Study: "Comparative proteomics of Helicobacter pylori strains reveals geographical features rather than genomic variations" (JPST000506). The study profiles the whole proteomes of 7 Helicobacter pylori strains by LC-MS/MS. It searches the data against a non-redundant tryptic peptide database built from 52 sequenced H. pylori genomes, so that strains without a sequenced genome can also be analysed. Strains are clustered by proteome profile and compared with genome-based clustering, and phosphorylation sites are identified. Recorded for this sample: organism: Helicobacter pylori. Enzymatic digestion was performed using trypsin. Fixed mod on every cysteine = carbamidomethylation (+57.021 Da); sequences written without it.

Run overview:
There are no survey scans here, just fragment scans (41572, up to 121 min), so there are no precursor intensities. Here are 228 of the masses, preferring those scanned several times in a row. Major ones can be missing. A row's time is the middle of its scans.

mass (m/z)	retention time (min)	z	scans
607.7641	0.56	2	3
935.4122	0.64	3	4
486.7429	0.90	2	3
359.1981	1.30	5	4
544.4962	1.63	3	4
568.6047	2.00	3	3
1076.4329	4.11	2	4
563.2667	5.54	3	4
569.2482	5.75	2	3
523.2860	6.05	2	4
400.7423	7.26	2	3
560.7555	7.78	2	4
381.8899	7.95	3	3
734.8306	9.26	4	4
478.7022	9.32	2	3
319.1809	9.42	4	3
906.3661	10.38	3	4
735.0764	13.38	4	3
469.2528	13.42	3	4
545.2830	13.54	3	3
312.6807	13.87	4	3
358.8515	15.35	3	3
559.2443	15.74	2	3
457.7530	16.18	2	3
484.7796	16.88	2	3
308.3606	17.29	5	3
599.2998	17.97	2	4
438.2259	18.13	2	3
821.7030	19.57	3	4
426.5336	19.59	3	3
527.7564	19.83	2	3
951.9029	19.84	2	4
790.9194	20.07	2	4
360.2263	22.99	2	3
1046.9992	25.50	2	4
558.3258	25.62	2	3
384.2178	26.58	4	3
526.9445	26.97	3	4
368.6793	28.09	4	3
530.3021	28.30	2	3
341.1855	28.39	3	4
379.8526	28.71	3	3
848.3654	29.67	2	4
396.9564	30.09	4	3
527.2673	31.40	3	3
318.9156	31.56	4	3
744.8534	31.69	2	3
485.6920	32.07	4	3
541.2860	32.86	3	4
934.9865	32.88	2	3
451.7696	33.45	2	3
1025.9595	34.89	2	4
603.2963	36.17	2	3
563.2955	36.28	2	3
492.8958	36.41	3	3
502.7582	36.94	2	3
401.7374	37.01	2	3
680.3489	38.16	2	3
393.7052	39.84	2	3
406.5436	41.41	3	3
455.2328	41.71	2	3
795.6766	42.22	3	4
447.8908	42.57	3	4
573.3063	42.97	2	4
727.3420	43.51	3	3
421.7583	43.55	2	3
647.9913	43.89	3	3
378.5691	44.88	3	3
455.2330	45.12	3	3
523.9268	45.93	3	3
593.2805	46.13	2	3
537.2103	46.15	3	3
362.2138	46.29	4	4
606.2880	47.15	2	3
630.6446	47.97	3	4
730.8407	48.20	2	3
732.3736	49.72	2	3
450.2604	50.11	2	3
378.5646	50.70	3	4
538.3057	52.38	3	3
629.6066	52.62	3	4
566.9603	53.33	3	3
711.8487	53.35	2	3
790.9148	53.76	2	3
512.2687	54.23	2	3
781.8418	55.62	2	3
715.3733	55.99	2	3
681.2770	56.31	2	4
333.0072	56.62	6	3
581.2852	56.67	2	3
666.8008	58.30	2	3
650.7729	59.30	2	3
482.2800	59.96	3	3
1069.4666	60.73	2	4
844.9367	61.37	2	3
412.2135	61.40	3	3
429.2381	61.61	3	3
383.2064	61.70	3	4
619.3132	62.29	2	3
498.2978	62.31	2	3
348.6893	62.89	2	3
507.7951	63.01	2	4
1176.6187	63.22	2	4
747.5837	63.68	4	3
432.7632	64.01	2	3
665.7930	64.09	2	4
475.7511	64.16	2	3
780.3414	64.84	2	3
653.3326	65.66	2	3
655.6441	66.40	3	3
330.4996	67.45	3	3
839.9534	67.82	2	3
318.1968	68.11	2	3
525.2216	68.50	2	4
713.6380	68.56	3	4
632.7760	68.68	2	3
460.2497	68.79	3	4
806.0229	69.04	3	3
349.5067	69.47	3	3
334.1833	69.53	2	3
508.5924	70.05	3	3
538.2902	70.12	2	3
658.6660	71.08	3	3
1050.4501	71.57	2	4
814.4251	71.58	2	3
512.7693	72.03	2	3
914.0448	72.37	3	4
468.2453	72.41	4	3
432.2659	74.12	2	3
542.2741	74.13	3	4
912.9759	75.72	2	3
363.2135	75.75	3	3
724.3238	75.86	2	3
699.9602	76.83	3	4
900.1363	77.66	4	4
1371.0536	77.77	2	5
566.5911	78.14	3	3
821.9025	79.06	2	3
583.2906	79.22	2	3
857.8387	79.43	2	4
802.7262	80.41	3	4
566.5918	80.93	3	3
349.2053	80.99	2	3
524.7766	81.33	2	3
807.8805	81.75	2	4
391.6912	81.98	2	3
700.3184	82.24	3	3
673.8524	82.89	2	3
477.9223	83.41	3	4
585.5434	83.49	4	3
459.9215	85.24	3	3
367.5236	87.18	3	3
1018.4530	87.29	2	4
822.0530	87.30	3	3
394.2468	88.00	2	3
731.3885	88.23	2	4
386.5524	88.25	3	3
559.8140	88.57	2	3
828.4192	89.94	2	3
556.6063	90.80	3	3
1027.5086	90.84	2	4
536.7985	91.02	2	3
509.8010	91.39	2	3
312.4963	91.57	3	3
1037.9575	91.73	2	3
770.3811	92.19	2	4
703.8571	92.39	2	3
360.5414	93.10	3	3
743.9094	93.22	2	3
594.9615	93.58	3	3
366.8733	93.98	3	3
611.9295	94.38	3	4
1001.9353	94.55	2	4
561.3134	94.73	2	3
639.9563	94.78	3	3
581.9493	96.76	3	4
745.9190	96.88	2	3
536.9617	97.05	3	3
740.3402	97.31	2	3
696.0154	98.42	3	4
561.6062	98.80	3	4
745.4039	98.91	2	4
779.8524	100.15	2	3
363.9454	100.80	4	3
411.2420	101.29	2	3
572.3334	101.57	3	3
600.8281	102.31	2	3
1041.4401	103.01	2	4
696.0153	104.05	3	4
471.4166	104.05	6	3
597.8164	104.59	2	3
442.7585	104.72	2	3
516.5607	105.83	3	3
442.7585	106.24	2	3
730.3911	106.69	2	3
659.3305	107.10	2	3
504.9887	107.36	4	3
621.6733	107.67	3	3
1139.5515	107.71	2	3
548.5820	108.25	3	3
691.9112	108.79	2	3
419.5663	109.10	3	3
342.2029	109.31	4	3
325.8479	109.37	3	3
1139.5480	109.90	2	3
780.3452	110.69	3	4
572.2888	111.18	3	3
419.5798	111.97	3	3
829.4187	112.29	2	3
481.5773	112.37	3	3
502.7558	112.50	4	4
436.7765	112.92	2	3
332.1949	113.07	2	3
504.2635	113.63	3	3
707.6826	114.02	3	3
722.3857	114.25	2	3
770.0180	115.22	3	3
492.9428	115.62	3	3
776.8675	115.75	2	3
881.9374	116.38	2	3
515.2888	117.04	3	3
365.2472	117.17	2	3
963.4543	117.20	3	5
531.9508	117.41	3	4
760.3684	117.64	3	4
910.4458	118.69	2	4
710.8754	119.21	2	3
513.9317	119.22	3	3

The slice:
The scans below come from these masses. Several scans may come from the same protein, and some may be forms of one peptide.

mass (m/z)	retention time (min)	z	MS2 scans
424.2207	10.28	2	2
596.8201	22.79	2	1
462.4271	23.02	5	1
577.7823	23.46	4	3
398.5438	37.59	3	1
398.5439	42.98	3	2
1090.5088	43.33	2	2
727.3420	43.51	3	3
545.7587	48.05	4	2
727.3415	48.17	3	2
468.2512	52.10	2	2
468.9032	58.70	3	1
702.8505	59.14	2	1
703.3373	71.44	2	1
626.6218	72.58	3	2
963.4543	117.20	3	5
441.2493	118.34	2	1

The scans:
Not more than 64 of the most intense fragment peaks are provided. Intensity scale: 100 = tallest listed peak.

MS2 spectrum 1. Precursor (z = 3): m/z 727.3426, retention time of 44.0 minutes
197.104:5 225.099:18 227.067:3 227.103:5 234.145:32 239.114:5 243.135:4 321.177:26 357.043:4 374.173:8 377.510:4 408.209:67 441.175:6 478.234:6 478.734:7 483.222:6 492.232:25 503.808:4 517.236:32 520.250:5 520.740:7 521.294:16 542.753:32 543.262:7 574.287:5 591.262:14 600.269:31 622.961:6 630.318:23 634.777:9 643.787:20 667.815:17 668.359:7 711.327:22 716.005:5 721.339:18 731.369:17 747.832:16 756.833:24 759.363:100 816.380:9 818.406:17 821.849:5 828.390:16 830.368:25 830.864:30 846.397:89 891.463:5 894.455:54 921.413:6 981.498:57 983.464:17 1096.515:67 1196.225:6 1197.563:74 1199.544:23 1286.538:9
Interpretation: RSSGELESHTDSPEFISSSK
Confidence: near certain
Source protein: Sodium:calcium antiporter (HGK51_00605, A0ABD7CBC3)
Fragment matches: b7 = 759.36, b8 = 846.40, y11 = 1197.56, y4 = 408.21, y10 = 1096.52, y9 = 981.50, y8 = 894.46, b5 = 517.24, y2 = 234.15, b10 2+ = 542.75, b11 2+ = 600.27, b15 2+ isotope = 830.86, y3 = 321.18, b15 2+ = 830.37, b9 2+ = 492.23, b14 2+ = 756.83, b6 = 630.32, y13 2+ = 711.33, b12 2+ = 643.79, int. SH = 225.10, precursor-H2O 3+ = 721.34, b9 = 983.46, a8 = 818.41, a7 = 731.37, y12 2+ = 667.82, y5 = 521.29, b8-H2O = 828.39, b14-H2O 2+ = 747.83, b11-H2O 2+ = 591.26, b12-H2O 2+ = 634.78, int. PEF = 374.17, y6 = 668.36, int. SHTD = 441.18, b9-H2O 2+ = 483.22, b17-H2O 2+ = 921.41, b15-NH3 2+ = 821.85, int. PE = 227.10, int. PEFIS = 574.29, int. HT = 239.11, int. SH-CO = 197.10, int. EL = 243.14

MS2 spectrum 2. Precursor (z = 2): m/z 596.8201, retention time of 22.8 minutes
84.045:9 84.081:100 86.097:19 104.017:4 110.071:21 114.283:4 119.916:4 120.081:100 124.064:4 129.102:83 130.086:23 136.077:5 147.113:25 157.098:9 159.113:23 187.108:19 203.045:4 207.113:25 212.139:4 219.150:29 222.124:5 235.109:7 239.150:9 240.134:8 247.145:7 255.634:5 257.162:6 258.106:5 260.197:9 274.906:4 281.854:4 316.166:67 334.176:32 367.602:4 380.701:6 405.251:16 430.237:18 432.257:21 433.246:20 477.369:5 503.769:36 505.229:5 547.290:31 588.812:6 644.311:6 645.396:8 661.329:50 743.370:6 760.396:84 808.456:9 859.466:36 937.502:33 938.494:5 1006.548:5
Interpretation: VSFVVNDREK
Confidence: near certain
Source protein: Sodium:calcium antiporter (HGK51_00605, A0ABD7CBC3)
Fragment matches: immonium F = 120.08, immonium K-NH3 = 84.08, y6 = 760.40, y1-H2O = 129.10, b3-H2O = 316.17, y5 = 661.33, y8 2+ = 503.77, y7 = 859.47, b3 = 334.18, y4 = 547.29, int. FV-CO = 219.15, int. SF-CO = 207.11, y1 = 147.11, a2 = 159.11, y1-NH3 = 130.09, y3 = 432.26, b4 = 433.25, b2 = 187.11, y7 2+ = 430.24, a4 = 405.25, immonium E-H2O = 84.05, int. FV = 247.15, int. SF = 235.11, y6 2+ = 380.70, b7-H2O = 743.37

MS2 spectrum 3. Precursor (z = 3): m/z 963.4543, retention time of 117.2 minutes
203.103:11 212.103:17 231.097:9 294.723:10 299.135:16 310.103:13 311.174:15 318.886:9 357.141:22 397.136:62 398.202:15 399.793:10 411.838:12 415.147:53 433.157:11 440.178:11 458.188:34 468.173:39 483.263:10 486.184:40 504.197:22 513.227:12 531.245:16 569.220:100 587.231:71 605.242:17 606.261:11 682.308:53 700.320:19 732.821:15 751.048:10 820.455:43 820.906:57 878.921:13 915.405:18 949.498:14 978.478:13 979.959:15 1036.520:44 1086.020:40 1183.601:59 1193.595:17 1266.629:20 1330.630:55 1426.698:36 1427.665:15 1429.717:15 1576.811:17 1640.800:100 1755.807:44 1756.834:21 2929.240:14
Interpretation: ETDSATINTTVDPNVM(+15.99)FSESSTGNVKK
Confidence: near certain
Source protein: a variant or close relative of Sodium:calcium antiporter (HGK51_00605, A0ABD7CBC3)
Fragment matches: y15 = 1640.80, b6-H2O = 587.23, y11 = 1183.60, y15 2+ = 820.91, y12 = 1330.63, b4-H2O = 415.15, y10 = 1036.52, y16 = 1755.81, y8 = 820.46, y20 2+ = 1086.02, b5-H2O = 486.18, b5 = 504.20, y12-CH4SO = 1266.63, b7-H2O = 700.32, b9-H2O = 915.41, b6 = 605.24, int. PN = 212.10, y15-CH4SO = 1576.81, y13 = 1429.72, int. PNV = 311.17, y9 = 949.50, y18 2+ = 978.48, b4 = 433.16, a2 = 203.10, b2 = 231.10

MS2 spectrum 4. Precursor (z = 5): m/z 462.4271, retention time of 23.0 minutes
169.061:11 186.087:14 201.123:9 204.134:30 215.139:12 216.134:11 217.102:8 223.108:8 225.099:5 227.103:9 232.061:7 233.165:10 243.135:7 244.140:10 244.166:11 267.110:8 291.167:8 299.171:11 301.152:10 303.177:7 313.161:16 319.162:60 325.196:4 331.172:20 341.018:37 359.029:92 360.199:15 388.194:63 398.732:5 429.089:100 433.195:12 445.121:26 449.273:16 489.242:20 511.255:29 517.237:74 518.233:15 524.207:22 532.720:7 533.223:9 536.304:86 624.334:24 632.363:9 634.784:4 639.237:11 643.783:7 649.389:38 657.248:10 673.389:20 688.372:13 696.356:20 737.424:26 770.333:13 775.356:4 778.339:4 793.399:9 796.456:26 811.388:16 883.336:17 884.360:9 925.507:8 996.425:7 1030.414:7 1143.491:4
Relative to scan 1, the neutral mass is about 128.09 Da heavier. Recurring here: scan 1's b5 and b12 2+. Moved by the same mass: scan 1's y3 to 449.27 (y4 here), y4 to 536.30 (y5 here), y5 to 649.39 (y6 here), y6 to 796.46 (y7 here).
Interpretation: RSSGELESHTDSPEFISSSKK
Confidence: near certain
Source protein: Sodium:calcium antiporter (HGK51_00605, A0ABD7CBC3)
Fragment matches: y5 = 536.30, b5 = 517.24, b4 = 388.19, y6 = 649.39, y7 = 796.46, a5 = 489.24, b3 = 331.17, b3-H2O = 313.16, y4 = 449.27, a4 = 360.20, b4-NH3 2+ = 186.09, y4-H2O 2+ = 216.13, b2 = 244.14, y6-NH3 = 632.36, y8 = 925.51, a3 = 303.18, b12 2+ = 643.78, y7 2+ = 398.73, y6 2+ = 325.20, b12-H2O 2+ = 634.78

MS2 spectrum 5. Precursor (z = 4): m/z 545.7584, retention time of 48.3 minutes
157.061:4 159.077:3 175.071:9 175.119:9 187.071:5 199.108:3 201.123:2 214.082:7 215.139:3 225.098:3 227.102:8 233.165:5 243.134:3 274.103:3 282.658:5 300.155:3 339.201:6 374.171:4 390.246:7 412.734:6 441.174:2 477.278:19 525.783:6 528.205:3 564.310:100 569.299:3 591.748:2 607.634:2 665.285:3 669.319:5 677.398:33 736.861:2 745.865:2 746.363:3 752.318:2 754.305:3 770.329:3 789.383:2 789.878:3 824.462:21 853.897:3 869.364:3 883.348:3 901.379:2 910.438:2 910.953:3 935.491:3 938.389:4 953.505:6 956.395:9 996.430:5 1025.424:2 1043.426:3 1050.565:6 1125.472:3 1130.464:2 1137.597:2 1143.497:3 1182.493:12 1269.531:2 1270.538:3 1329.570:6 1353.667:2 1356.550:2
Interpretation: SSGELESHTDSPEFISSSKR
Confidence: near certain
Source protein: a variant or close relative of Sodium:calcium antiporter (HGK51_00605, A0ABD7CBC3)
Fragment matches: y5 = 564.31, y6 = 677.40, y7 = 824.46, y4 = 477.28, b2 = 175.07, y1 = 175.12, int. PE = 227.10, b3-H2O = 214.08, y3 = 390.25, y7 2+ = 412.73, y8 = 953.51, y9 = 1050.57, y6 2+ = 339.20, y9 2+ = 525.78, y18 3+ = 669.32, int. GE = 187.07, y5 2+ = 282.66, b2-H2O = 157.06, int. PEF = 374.17, int. SGE = 274.10, int. SH = 225.10, b10 = 1043.43, int. PE-CO = 199.11, int. GEL = 300.16, int. GE-CO = 159.08, y13 2+ isotope = 746.36, int. EL = 243.13, y10 2+ = 569.30, y14 2+ isotope = 789.88, y15 2+ = 853.90, y8-H2O = 935.49, int. EL-CO = 215.14, y16 2+ = 910.44, y14 2+ = 789.38, b14 2+ = 752.32, y12 = 1353.67, y13 2+ = 745.87, y10 = 1137.60, b10-H2O = 1025.42, int. SHTD = 441.17, b13 = 1356.55, b11 = 1130.46, int. IS = 201.12, y13-H2O 2+ = 736.86

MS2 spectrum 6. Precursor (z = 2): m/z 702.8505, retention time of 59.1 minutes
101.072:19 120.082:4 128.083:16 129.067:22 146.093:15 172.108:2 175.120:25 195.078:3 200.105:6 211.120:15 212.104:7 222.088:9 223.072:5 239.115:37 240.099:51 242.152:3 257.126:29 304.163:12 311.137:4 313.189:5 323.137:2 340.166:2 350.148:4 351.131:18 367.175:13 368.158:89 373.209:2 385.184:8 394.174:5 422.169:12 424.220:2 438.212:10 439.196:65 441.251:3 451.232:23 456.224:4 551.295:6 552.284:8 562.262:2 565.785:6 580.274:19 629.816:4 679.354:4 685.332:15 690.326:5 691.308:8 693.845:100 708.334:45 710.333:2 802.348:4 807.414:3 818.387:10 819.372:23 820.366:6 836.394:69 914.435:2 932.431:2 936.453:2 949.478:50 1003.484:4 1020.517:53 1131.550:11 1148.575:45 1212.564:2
Interpretation: QQQALQQEFER
Confidence: near certain
Source protein: Sodium:calcium antiporter (HGK51_00605, A0ABD7CBC3)
Fragment matches: precursor-H2O 2+ = 693.85, b3-NH3 = 368.16, y6 = 836.39, b4-NH3 = 439.20, y8 = 1020.52, b2-NH3 = 240.10, y7 = 949.48, y5 = 708.33, y9 = 1148.58, b2-H2O = 239.12, b2 = 257.13, y1 = 175.12, y6-NH3 = 819.37, y3 = 451.23, y4 = 580.27, a1 = 101.07, b3-H2O = 367.18, y2 = 304.16, y9-NH3 = 1131.55, b4-H2O = 438.21, y6-H2O = 818.39, b5-NH3 = 552.28, y5-NH3 = 691.31, b3 = 385.18, int. QA = 200.11, y9-H2O 2+ = 565.79, b5-H2O = 551.30, y5-H2O = 690.33, int. QAL = 313.19, immonium F = 120.08, y8-NH3 = 1003.48, y10-H2O 2+ = 629.82, b6-H2O = 679.35, b4 = 456.22, int. LQ = 242.15, b7-H2O = 807.41, int. QQAL = 441.25, int. QA-CO = 172.11, b8-H2O = 936.45, y4-H2O = 562.26, b10-H2O = 1212.56

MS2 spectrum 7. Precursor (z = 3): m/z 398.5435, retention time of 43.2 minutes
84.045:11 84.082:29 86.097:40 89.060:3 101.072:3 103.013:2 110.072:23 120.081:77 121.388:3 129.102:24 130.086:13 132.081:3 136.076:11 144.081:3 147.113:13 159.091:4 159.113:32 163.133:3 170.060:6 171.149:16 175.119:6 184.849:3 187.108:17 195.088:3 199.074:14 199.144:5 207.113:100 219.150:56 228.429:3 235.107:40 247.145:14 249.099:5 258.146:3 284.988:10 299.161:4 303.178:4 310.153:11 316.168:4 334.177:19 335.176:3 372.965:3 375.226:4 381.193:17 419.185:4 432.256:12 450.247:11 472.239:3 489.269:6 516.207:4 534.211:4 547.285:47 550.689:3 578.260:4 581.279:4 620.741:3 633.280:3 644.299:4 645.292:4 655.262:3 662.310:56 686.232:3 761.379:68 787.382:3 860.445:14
Against scan 2, this peptide measures about 0.98 Da heavier. Shared peaks include scan 2's b2, b3, y1, y3 and y4. Shifted by that mass, divided by the ion's charge: that scan's y5 to 662.31, y6 to 761.38, y6 2+ to 381.19, y7 to 860.45.
Interpretation: VSFVVN(+0.98)DREK
Confidence: near certain
Source protein: Sodium:calcium antiporter (HGK51_00605, A0ABD7CBC3)
Fragment matches: int. SF-CO = 207.11, immonium F = 120.08, y6 = 761.38, int. FV-CO = 219.15, y5 = 662.31, y4 = 547.29, int. SF = 235.11, a2 = 159.11, immonium K-NH3 = 84.08, y1-H2O = 129.10, b3 = 334.18, y6 2+ = 381.19, b2 = 187.11, int. VV-CO = 171.15, int. FV = 247.15, y7 = 860.45, y1 = 147.11, y1-NH3 = 130.09, y3 = 432.26, immonium E-H2O = 84.05, int. VV = 199.14, y5-H2O = 644.30, b3-H2O = 316.17, int. N(+0.98)DRE = 516.21, y2-H2O = 258.15

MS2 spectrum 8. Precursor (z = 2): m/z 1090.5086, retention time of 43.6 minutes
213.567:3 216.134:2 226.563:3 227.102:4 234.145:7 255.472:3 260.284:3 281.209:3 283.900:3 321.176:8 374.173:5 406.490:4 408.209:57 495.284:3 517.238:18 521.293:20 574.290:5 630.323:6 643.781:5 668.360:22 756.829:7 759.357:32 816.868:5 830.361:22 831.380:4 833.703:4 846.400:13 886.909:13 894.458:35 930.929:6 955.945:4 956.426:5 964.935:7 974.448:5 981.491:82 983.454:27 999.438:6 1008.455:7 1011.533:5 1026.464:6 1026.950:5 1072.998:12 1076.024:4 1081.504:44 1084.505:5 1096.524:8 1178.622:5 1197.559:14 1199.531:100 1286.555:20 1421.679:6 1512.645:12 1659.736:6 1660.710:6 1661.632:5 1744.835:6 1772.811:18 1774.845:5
Same neutral mass as scan 1, at another charge and at about the same time. Shared peaks include scan 1's y3, y4, y5, y6, y8, y9, y10 and y11.
Interpretation: RSSGELESHTDSPEFISSSK
Confidence: near certain
Source protein: Sodium:calcium antiporter (HGK51_00605, A0ABD7CBC3)
Fragment matches: b11 = 1199.53, y9 = 981.49, y4 = 408.21, precursor-H2O 2+ = 1081.50, y8 = 894.46, b7 = 759.36, b9 = 983.45, y6 = 668.36, b15 2+ = 830.36, b12 = 1286.56, y5 = 521.29, b16 = 1772.81, b5 = 517.24, y11 = 1197.56, b8 = 846.40, b16 2+ = 886.91, b14 = 1512.65, y10 = 1096.52, y3 = 321.18, b18-H2O 2+ = 964.94, b19-H2O 2+ = 1008.46, y2 = 234.15, b14 2+ = 756.83, b15 = 1659.74, y13 = 1421.68, b6 = 630.32, int. PEF = 374.17, b12 2+ = 643.78, b10 = 1084.51, int. PEFIS = 574.29, y16-H2O = 1774.85, int. PE = 227.10, y2-H2O = 216.13

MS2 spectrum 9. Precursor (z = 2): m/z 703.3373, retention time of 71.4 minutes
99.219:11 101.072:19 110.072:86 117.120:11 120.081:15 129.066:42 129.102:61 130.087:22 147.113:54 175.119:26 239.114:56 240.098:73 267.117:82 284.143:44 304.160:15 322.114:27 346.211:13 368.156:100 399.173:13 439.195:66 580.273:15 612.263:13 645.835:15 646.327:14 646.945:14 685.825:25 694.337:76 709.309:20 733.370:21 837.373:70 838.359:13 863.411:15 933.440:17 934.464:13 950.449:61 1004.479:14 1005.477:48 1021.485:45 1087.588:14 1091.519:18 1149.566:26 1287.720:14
Relative to scan 6, this peptide measures about 0.97 Da heavier. The peaks in common include that scan's y1, y2 and y4. Moved by the same mass: that scan's y5 to 709.31, y6 to 837.37, y7 to 950.45, y8 to 1021.49, y9 to 1149.57.
Interpretation: QQQALQQ(+0.98)EFER
Confidence: very likely
Source protein: Sodium:calcium antiporter (HGK51_00605, A0ABD7CBC3)
Fragment matches: b3-NH3 = 368.16, precursor-H2O 2+ = 694.34, b2-NH3 = 240.10, y6 = 837.37, b4-NH3 = 439.20, y7 = 950.45, b2-H2O = 239.11, y8 = 1021.49, y9 = 1149.57, y1 = 175.12, y5 = 709.31, a1 = 101.07, y7-NH3 = 933.44, y4 = 580.27, immonium F = 120.08, y2 = 304.16, y8-NH3 = 1004.48

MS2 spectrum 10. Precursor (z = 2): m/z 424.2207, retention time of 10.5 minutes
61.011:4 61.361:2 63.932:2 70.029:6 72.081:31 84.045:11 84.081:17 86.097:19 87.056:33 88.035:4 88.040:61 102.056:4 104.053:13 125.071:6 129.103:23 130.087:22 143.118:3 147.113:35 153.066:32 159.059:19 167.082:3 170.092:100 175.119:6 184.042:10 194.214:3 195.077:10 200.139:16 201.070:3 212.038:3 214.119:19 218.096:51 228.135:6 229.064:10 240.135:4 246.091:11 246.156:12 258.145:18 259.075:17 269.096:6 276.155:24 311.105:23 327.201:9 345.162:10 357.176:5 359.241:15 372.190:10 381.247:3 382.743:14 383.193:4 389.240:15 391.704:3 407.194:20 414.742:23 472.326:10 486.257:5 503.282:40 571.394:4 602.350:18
Interpretation: NMVNLEK
Confidence: near certain
Source protein: a variant or close relative of Sodium:calcium antiporter (HGK51_00605, A0ABD7CBC3)
Fragment matches: a2 = 218.10, y4 = 503.28, y1 = 147.11, a1 = 87.06, immonium V = 72.08, y2 = 276.16, y1-H2O = 129.10, y1-NH3 = 130.09, immonium L/I = 86.10, y5 = 602.35, y2-H2O = 258.15, immonium K-NH3 = 84.08, y3 = 389.24, immonium M = 104.05, immonium E-H2O = 84.05, b2 = 246.09, b2-NH3 = 229.06, b3 = 345.16, int. VNL = 327.20, y4-NH3 = 486.26, int. NLE = 357.18, immonium E = 102.06

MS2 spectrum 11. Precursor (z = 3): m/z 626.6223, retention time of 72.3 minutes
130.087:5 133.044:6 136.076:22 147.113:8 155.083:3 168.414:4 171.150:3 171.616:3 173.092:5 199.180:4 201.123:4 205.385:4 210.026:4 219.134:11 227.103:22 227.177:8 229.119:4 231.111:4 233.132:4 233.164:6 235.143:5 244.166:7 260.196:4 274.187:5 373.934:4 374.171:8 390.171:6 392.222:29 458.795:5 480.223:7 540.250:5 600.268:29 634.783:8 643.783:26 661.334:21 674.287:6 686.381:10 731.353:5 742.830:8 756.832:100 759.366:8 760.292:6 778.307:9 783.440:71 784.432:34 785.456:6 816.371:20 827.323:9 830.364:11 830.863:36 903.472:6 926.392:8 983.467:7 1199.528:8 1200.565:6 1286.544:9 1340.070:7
Relative to scan 8, the neutral mass is about 302.16 Da lighter. Shared peaks include scan 8's b7, b11, b12 2+, b14 2+ and b15 2+. Shifted by that mass: that scan's y5 to 219.13 (y2 here).
Interpretation: RSSGELESHTDSPEFIS
Confidence: very likely
Source protein: Sodium:calcium antiporter (HGK51_00605, A0ABD7CBC3)
Fragment matches: b14 2+ = 756.83, b11 2+ = 600.27, b12 2+ = 643.78, b15 2+ = 830.36, y2 = 219.13, b12-H2O 2+ = 634.78, b11 = 1199.53, b7 = 759.37, int. PEF = 374.17, y2-H2O = 201.12

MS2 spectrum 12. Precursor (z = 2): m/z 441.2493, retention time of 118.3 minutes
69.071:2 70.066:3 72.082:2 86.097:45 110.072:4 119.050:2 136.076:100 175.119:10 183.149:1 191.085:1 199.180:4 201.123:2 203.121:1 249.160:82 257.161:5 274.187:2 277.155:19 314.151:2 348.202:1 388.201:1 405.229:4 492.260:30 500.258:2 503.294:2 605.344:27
Interpretation: YLISMVR
Confidence: near certain
Source protein: Sodium:calcium antiporter (HGK51_00605, A0ABD7CBC3)
Fragment matches: immonium Y = 136.08, a2 = 249.16, immonium L/I = 86.10, y4 = 492.26, y5 = 605.34, b2 = 277.16, y1 = 175.12, y2-NH3 = 257.16, y3 = 405.23, y2 = 274.19, immonium V = 72.08, int. IS = 201.12, y3-NH3 = 388.20

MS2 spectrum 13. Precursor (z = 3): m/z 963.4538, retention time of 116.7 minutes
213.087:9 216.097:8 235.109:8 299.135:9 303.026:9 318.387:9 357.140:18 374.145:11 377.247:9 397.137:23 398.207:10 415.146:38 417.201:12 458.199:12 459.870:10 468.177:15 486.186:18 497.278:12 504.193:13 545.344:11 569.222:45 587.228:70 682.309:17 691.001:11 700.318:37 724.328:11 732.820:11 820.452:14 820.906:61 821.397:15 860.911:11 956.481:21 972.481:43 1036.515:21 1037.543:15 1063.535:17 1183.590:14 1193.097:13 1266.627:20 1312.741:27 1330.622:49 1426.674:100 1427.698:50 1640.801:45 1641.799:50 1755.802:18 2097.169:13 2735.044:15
The same precursor as scan 3. The peaks in common include that scan's b5, y8, y10, y11, y12, y15, y15 2+ and y16.
Interpretation: ETDSATINTTVDPNVM(+15.99)FSESSTGNVKK
Confidence: very likely
Source protein: a variant or close relative of Sodium:calcium antiporter (HGK51_00605, A0ABD7CBC3)
Fragment matches: b6-H2O = 587.23, y15 2+ = 820.91, y15 isotope = 1641.80, y12 = 1330.62, y15 = 1640.80, b4-H2O = 415.15, b7-H2O = 700.32, y10 = 1036.52, y12-CH4SO = 1266.63, b5-H2O = 486.19, y16 = 1755.80, y8 = 820.45, y11 = 1183.59, b5 = 504.19, y22 2+ = 1193.10, int. TTVD = 417.20, y5 = 545.34, b2-H2O = 213.09

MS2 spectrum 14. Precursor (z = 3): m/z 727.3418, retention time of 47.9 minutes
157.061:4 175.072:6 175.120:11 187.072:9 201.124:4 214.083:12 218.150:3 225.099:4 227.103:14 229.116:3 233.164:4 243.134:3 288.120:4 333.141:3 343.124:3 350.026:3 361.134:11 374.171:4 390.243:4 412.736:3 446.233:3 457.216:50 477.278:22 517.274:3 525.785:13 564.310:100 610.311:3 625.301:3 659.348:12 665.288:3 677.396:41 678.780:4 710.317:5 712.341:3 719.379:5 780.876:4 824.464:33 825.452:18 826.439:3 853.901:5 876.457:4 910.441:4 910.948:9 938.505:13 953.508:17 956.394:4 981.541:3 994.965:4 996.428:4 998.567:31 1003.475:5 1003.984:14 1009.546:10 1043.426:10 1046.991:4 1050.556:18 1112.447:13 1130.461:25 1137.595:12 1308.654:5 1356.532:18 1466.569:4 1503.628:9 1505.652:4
The same neutral mass as scan 5, at another charge and at about the same time. Recurring here: scan 5's y7, y7 2+, y8, y9, y9 2+, y10, y15 2+ and y16 2+.
Interpretation: SSGELESHTDSPEFISSSKR
Confidence: near certain
Source protein: a variant or close relative of Sodium:calcium antiporter (HGK51_00605, A0ABD7CBC3)
Fragment matches: y5 = 564.31, y6 = 677.40, y7 = 824.46, b11 = 1130.46, y4 = 477.28, y9 = 1050.56, y8 = 953.51, int. PE = 227.10, b11-H2O = 1112.45, y9 2+ = 525.79, b3-H2O = 214.08, y10 = 1137.60, b4 = 361.13, y1 = 175.12, b10 = 1043.43, b14 = 1503.63, int. GE = 187.07, b2 = 175.07, y18 2+ = 1003.48, y15 2+ = 853.90, y18-NH3 2+ = 994.97, y3 = 390.24, int. IS = 201.12, b2-H2O = 157.06, y16 2+ = 910.44, y19 2+ = 1046.99, y14-NH3 2+ = 780.88, int. PEF = 374.17, b13 2+ = 678.78, int. SH = 225.10, y7 2+ = 412.74, y9-NH3 2+ = 517.27, a4 = 333.14, b4-H2O = 343.12, int. EL = 243.13
Probable co-eluting peptide: RQGDPASLIANNAK [z=2] - y2 = 218.15, y4 = 446.23, b4 = 457.22, b7 = 712.34, b9 = 938.51, y10 = 998.57, b10 = 1009.55

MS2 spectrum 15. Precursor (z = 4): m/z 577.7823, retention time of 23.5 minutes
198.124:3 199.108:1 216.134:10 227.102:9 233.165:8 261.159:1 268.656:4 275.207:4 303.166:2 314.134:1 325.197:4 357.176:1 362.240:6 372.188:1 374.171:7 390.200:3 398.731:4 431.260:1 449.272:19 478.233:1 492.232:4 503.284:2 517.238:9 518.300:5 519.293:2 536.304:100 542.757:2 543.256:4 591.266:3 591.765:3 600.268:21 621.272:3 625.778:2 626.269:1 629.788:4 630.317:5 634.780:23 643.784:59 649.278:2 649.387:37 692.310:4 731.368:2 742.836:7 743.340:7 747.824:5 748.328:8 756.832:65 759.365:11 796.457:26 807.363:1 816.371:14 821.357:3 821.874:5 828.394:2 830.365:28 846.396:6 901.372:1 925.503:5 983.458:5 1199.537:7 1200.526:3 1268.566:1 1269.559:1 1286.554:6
The same neutral mass as scan 4, in a different charge state and at about the same time. Shared peaks include scan 4's b12 2+, y4, y5, y6, y6 2+, y7, y7 2+ and y8.
Interpretation: RSSGELESHTDSPEFISSSKK
Confidence: near certain
Source protein: Sodium:calcium antiporter (HGK51_00605, A0ABD7CBC3)
Fragment matches: y5 = 536.30, b14 2+ = 756.83, b12 2+ = 643.78, y6 = 649.39, b15 2+ = 830.37, y7 = 796.46, b12-H2O 2+ = 634.78, b11 2+ = 600.27, y4 = 449.27, b7 = 759.37, y4-H2O 2+ = 216.13, b5 = 517.24, int. PE = 227.10, int. FI-CO = 233.17, b14-H2O 2+ isotope = 748.33, b11 = 1199.54, int. PEF = 374.17, b12 = 1286.55, y3 = 362.24, b8 = 846.40, b14-H2O 2+ = 747.82, b9 = 983.46, b6 = 630.32, y8 = 925.50, y5 2+ = 268.66, y6 2+ = 325.20, b13 2+ = 692.31, y7 2+ = 398.73, b9 2+ = 492.23, y2 = 275.21, int. EFI = 390.20, b15-H2O 2+ = 821.36, b11-H2O 2+ isotope = 591.77, b11-H2O 2+ = 591.27, int. SSK = 303.17, b10 2+ = 542.76, a7 = 731.37, int. SPE = 314.13, int. FI = 261.16, y4-H2O = 431.26, int. PE-CO = 199.11

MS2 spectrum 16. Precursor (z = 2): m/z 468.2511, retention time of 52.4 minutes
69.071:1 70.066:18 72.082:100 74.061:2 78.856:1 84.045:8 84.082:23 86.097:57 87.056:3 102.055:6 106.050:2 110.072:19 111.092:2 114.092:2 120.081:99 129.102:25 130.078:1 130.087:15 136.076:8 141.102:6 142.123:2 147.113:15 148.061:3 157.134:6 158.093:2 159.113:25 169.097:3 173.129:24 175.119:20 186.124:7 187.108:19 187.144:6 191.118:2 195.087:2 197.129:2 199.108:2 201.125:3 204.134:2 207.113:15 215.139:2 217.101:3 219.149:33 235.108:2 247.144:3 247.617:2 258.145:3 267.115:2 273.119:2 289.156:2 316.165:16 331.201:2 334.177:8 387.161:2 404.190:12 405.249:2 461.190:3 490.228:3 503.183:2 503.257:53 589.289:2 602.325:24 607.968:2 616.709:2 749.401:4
Against scan 2, the neutral mass is about 257.14 Da lighter. Shared peaks include scan 2's b2 and b3. Moved by the same mass: that scan's y3 to 175.12 (y1 here), y5 to 404.19 (y3 here), y6 to 503.26 (y4 here), y7 to 602.33 (y5 here).
Interpretation: VSFVVNDR
Confidence: near certain
Source protein: Sodium:calcium antiporter (HGK51_00605, A0ABD7CBC3)
Fragment matches: immonium V = 72.08, immonium F = 120.08, y4 = 503.26, int. FV-CO = 219.15, a2 = 159.11, y5 = 602.33, y1 = 175.12, b2 = 187.11, b3-H2O = 316.17, int. SF-CO = 207.11, y3 = 404.19, b3 = 334.18, y6 = 749.40, int. FV = 247.14, immonium N = 87.06, b2-H2O = 169.10, int. SF = 235.11, y2-NH3 = 273.12, y3-NH3 = 387.16, y1-NH3 = 158.09

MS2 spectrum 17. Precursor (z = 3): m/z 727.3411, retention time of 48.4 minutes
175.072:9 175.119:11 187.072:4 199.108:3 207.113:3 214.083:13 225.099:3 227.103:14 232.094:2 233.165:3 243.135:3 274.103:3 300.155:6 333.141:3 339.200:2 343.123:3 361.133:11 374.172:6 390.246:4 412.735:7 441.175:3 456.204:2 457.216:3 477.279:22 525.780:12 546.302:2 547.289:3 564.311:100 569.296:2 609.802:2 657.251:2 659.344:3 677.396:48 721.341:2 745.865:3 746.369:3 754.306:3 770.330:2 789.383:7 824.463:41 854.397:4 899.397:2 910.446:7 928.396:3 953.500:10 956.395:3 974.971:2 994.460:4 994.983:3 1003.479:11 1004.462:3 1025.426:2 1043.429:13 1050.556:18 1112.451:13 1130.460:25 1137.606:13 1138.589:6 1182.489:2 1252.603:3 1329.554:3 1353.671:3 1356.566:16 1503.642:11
The same precursor as scan 14. Shared peaks include scan 14's y6, y7, y7 2+, y8, y9, y9 2+, y16 2+ and y18 2+.
Interpretation: SSGELESHTDSPEFISSSKR
Confidence: near certain
Source protein: a variant or close relative of Sodium:calcium antiporter (HGK51_00605, A0ABD7CBC3)
Fragment matches: y5 = 564.31, y6 = 677.40, y7 = 824.46, b11 = 1130.46, y4 = 477.28, y9 = 1050.56, b13 = 1356.57, int. PE = 227.10, b3-H2O = 214.08, b10 = 1043.43, b11-H2O = 1112.45, y9 2+ = 525.78, y18 2+ = 1003.48, y1 = 175.12, b4 = 361.13, b14 = 1503.64, y8 = 953.50, b2 = 175.07, y7 2+ = 412.74, y16 2+ = 910.45, y14 2+ = 789.38, int. PEF = 374.17, int. GEL = 300.16, int. GE = 187.07, y3 = 390.25, b19-H2O 2+ = 994.46, int. SGE = 274.10, int. SH = 225.10, y11 = 1252.60, int. EL = 243.14, a4 = 333.14, b4-H2O = 343.12, y13 2+ isotope = 746.37, int. SHTD = 441.18, y12 = 1353.67, y13 2+ = 745.87, y5-NH3 = 547.29, int. PE-CO = 199.11, b9 = 928.40, b10-H2O = 1025.43, y17 2+ = 974.97, y6 2+ = 339.20, y5-H2O = 546.30, precursor-H2O 3+ = 721.34, y10 2+ = 569.30, b5-H2O = 456.20, b3 = 232.09

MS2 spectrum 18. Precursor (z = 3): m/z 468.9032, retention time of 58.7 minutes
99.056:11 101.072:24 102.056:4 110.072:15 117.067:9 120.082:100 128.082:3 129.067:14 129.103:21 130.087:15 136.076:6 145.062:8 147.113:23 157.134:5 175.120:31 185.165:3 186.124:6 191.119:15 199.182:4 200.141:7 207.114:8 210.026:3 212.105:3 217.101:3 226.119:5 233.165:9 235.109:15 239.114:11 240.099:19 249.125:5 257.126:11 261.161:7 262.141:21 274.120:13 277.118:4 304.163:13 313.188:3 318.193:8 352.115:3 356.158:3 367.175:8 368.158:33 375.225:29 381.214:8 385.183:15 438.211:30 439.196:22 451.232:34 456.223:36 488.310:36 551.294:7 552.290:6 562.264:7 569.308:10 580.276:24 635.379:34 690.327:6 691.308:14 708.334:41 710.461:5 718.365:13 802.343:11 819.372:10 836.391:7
The same neutral mass as scan 6, in a different charge state and at about the same time. Shared peaks include that scan's b3, b4, y1, y2, y3, y4, y5 and y6.
Interpretation: QQQALQQEFER
Confidence: very likely
Source protein: Sodium:calcium antiporter (HGK51_00605, A0ABD7CBC3)
Fragment matches: immonium F = 120.08, y5 = 708.33, b4 = 456.22, y3 = 451.23, b3-NH3 = 368.16, y1 = 175.12, b4-H2O = 438.21, y4 = 580.28, a1 = 101.07, b4-NH3 = 439.20, b2-NH3 = 240.10, b3 = 385.18, y5-NH3 = 691.31, y2 = 304.16, b2-H2O = 239.11, b2 = 257.13, y6-NH3 = 819.37, b5 = 569.31, b3-H2O = 367.18, y6 = 836.39, y4-H2O = 562.26, b5-H2O = 551.29, y5-H2O = 690.33, y3 2+ = 226.12, int. EF-CO = 249.13, int. EF = 277.12, immonium E = 102.06, int. QAL = 313.19

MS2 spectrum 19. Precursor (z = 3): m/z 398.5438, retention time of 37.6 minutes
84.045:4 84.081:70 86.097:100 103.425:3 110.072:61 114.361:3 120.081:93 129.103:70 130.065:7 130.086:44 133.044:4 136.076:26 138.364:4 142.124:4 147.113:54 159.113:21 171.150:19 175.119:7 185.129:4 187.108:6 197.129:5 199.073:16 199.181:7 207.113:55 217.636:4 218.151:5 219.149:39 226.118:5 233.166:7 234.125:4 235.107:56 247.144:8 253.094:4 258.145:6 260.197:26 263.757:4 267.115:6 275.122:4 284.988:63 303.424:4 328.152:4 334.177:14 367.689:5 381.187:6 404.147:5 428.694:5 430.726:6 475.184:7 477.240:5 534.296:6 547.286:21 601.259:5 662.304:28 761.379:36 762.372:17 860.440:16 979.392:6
The same precursor as scan 7, but 6 min earlier. The peaks in common include scan 7's b2, b3, y1, y4, y5, y6, y6 2+ and y7.
Interpretation: VSFVVN(+0.98)DREK
Confidence: near certain
Source protein: Sodium:calcium antiporter (HGK51_00605, A0ABD7CBC3)
Fragment matches: immonium F = 120.08, immonium K-NH3 = 84.08, y1-H2O = 129.10, y1 = 147.11, y1-NH3 = 130.09, y6 = 761.38, y5 = 662.30, y4 = 547.29, a2 = 159.11, b7 = 762.37, y7 = 860.44, b3 = 334.18, b2 = 187.11, y2-H2O = 258.15, y7 2+ = 430.73, y6 2+ = 381.19, immonium E-H2O = 84.05

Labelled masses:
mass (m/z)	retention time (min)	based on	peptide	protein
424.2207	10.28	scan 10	NMVNLEK	a variant or close relative of Sodium:calcium antiporter (A0ABD7CBC3)
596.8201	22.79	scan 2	VSFVVNDREK	Sodium:calcium antiporter (A0ABD7CBC3)
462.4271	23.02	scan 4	RSSGELESHTDSPEFISSSKK	Sodium:calcium antiporter (A0ABD7CBC3)
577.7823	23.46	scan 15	RSSGELESHTDSPEFISSSKK	Sodium:calcium antiporter (A0ABD7CBC3)
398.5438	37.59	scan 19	VSFVVN(+0.98)DREK	Sodium:calcium antiporter (A0ABD7CBC3)
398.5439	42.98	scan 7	VSFVVN(+0.98)DREK	Sodium:calcium antiporter (A0ABD7CBC3)
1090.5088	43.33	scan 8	RSSGELESHTDSPEFISSSK	Sodium:calcium antiporter (A0ABD7CBC3)
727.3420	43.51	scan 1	RSSGELESHTDSPEFISSSK	Sodium:calcium antiporter (A0ABD7CBC3)
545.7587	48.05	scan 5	SSGELESHTDSPEFISSSKR	a variant or close relative of Sodium:calcium antiporter (A0ABD7CBC3)
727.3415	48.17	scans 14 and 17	SSGELESHTDSPEFISSSKR	a variant or close relative of Sodium:calcium antiporter (A0ABD7CBC3)
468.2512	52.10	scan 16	VSFVVNDR	Sodium:calcium antiporter (A0ABD7CBC3)
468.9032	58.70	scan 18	QQQALQQEFER	Sodium:calcium antiporter (A0ABD7CBC3)
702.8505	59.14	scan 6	QQQALQQEFER	Sodium:calcium antiporter (A0ABD7CBC3)
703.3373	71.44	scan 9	QQQALQQ(+0.98)EFER	Sodium:calcium antiporter (A0ABD7CBC3)
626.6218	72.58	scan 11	RSSGELESHTDSPEFIS	Sodium:calcium antiporter (A0ABD7CBC3)
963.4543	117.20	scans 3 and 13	ETDSATINTTVDPNVM(+15.99)FSESSTGNVKK	a variant or close relative of Sodium:calcium antiporter (A0ABD7CBC3)
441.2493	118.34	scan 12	YLISMVR	Sodium:calcium antiporter (A0ABD7CBC3)

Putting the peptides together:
- Scans 1, 2, 3, 4, 5, 6, 7, 8, 9, 10, 11, 12, 13, 14, 15, 16, 17, 18 and 19: 10 peptides of Sodium:calcium antiporter (HGK51_00605, A0ABD7CBC3) or of its close relatives.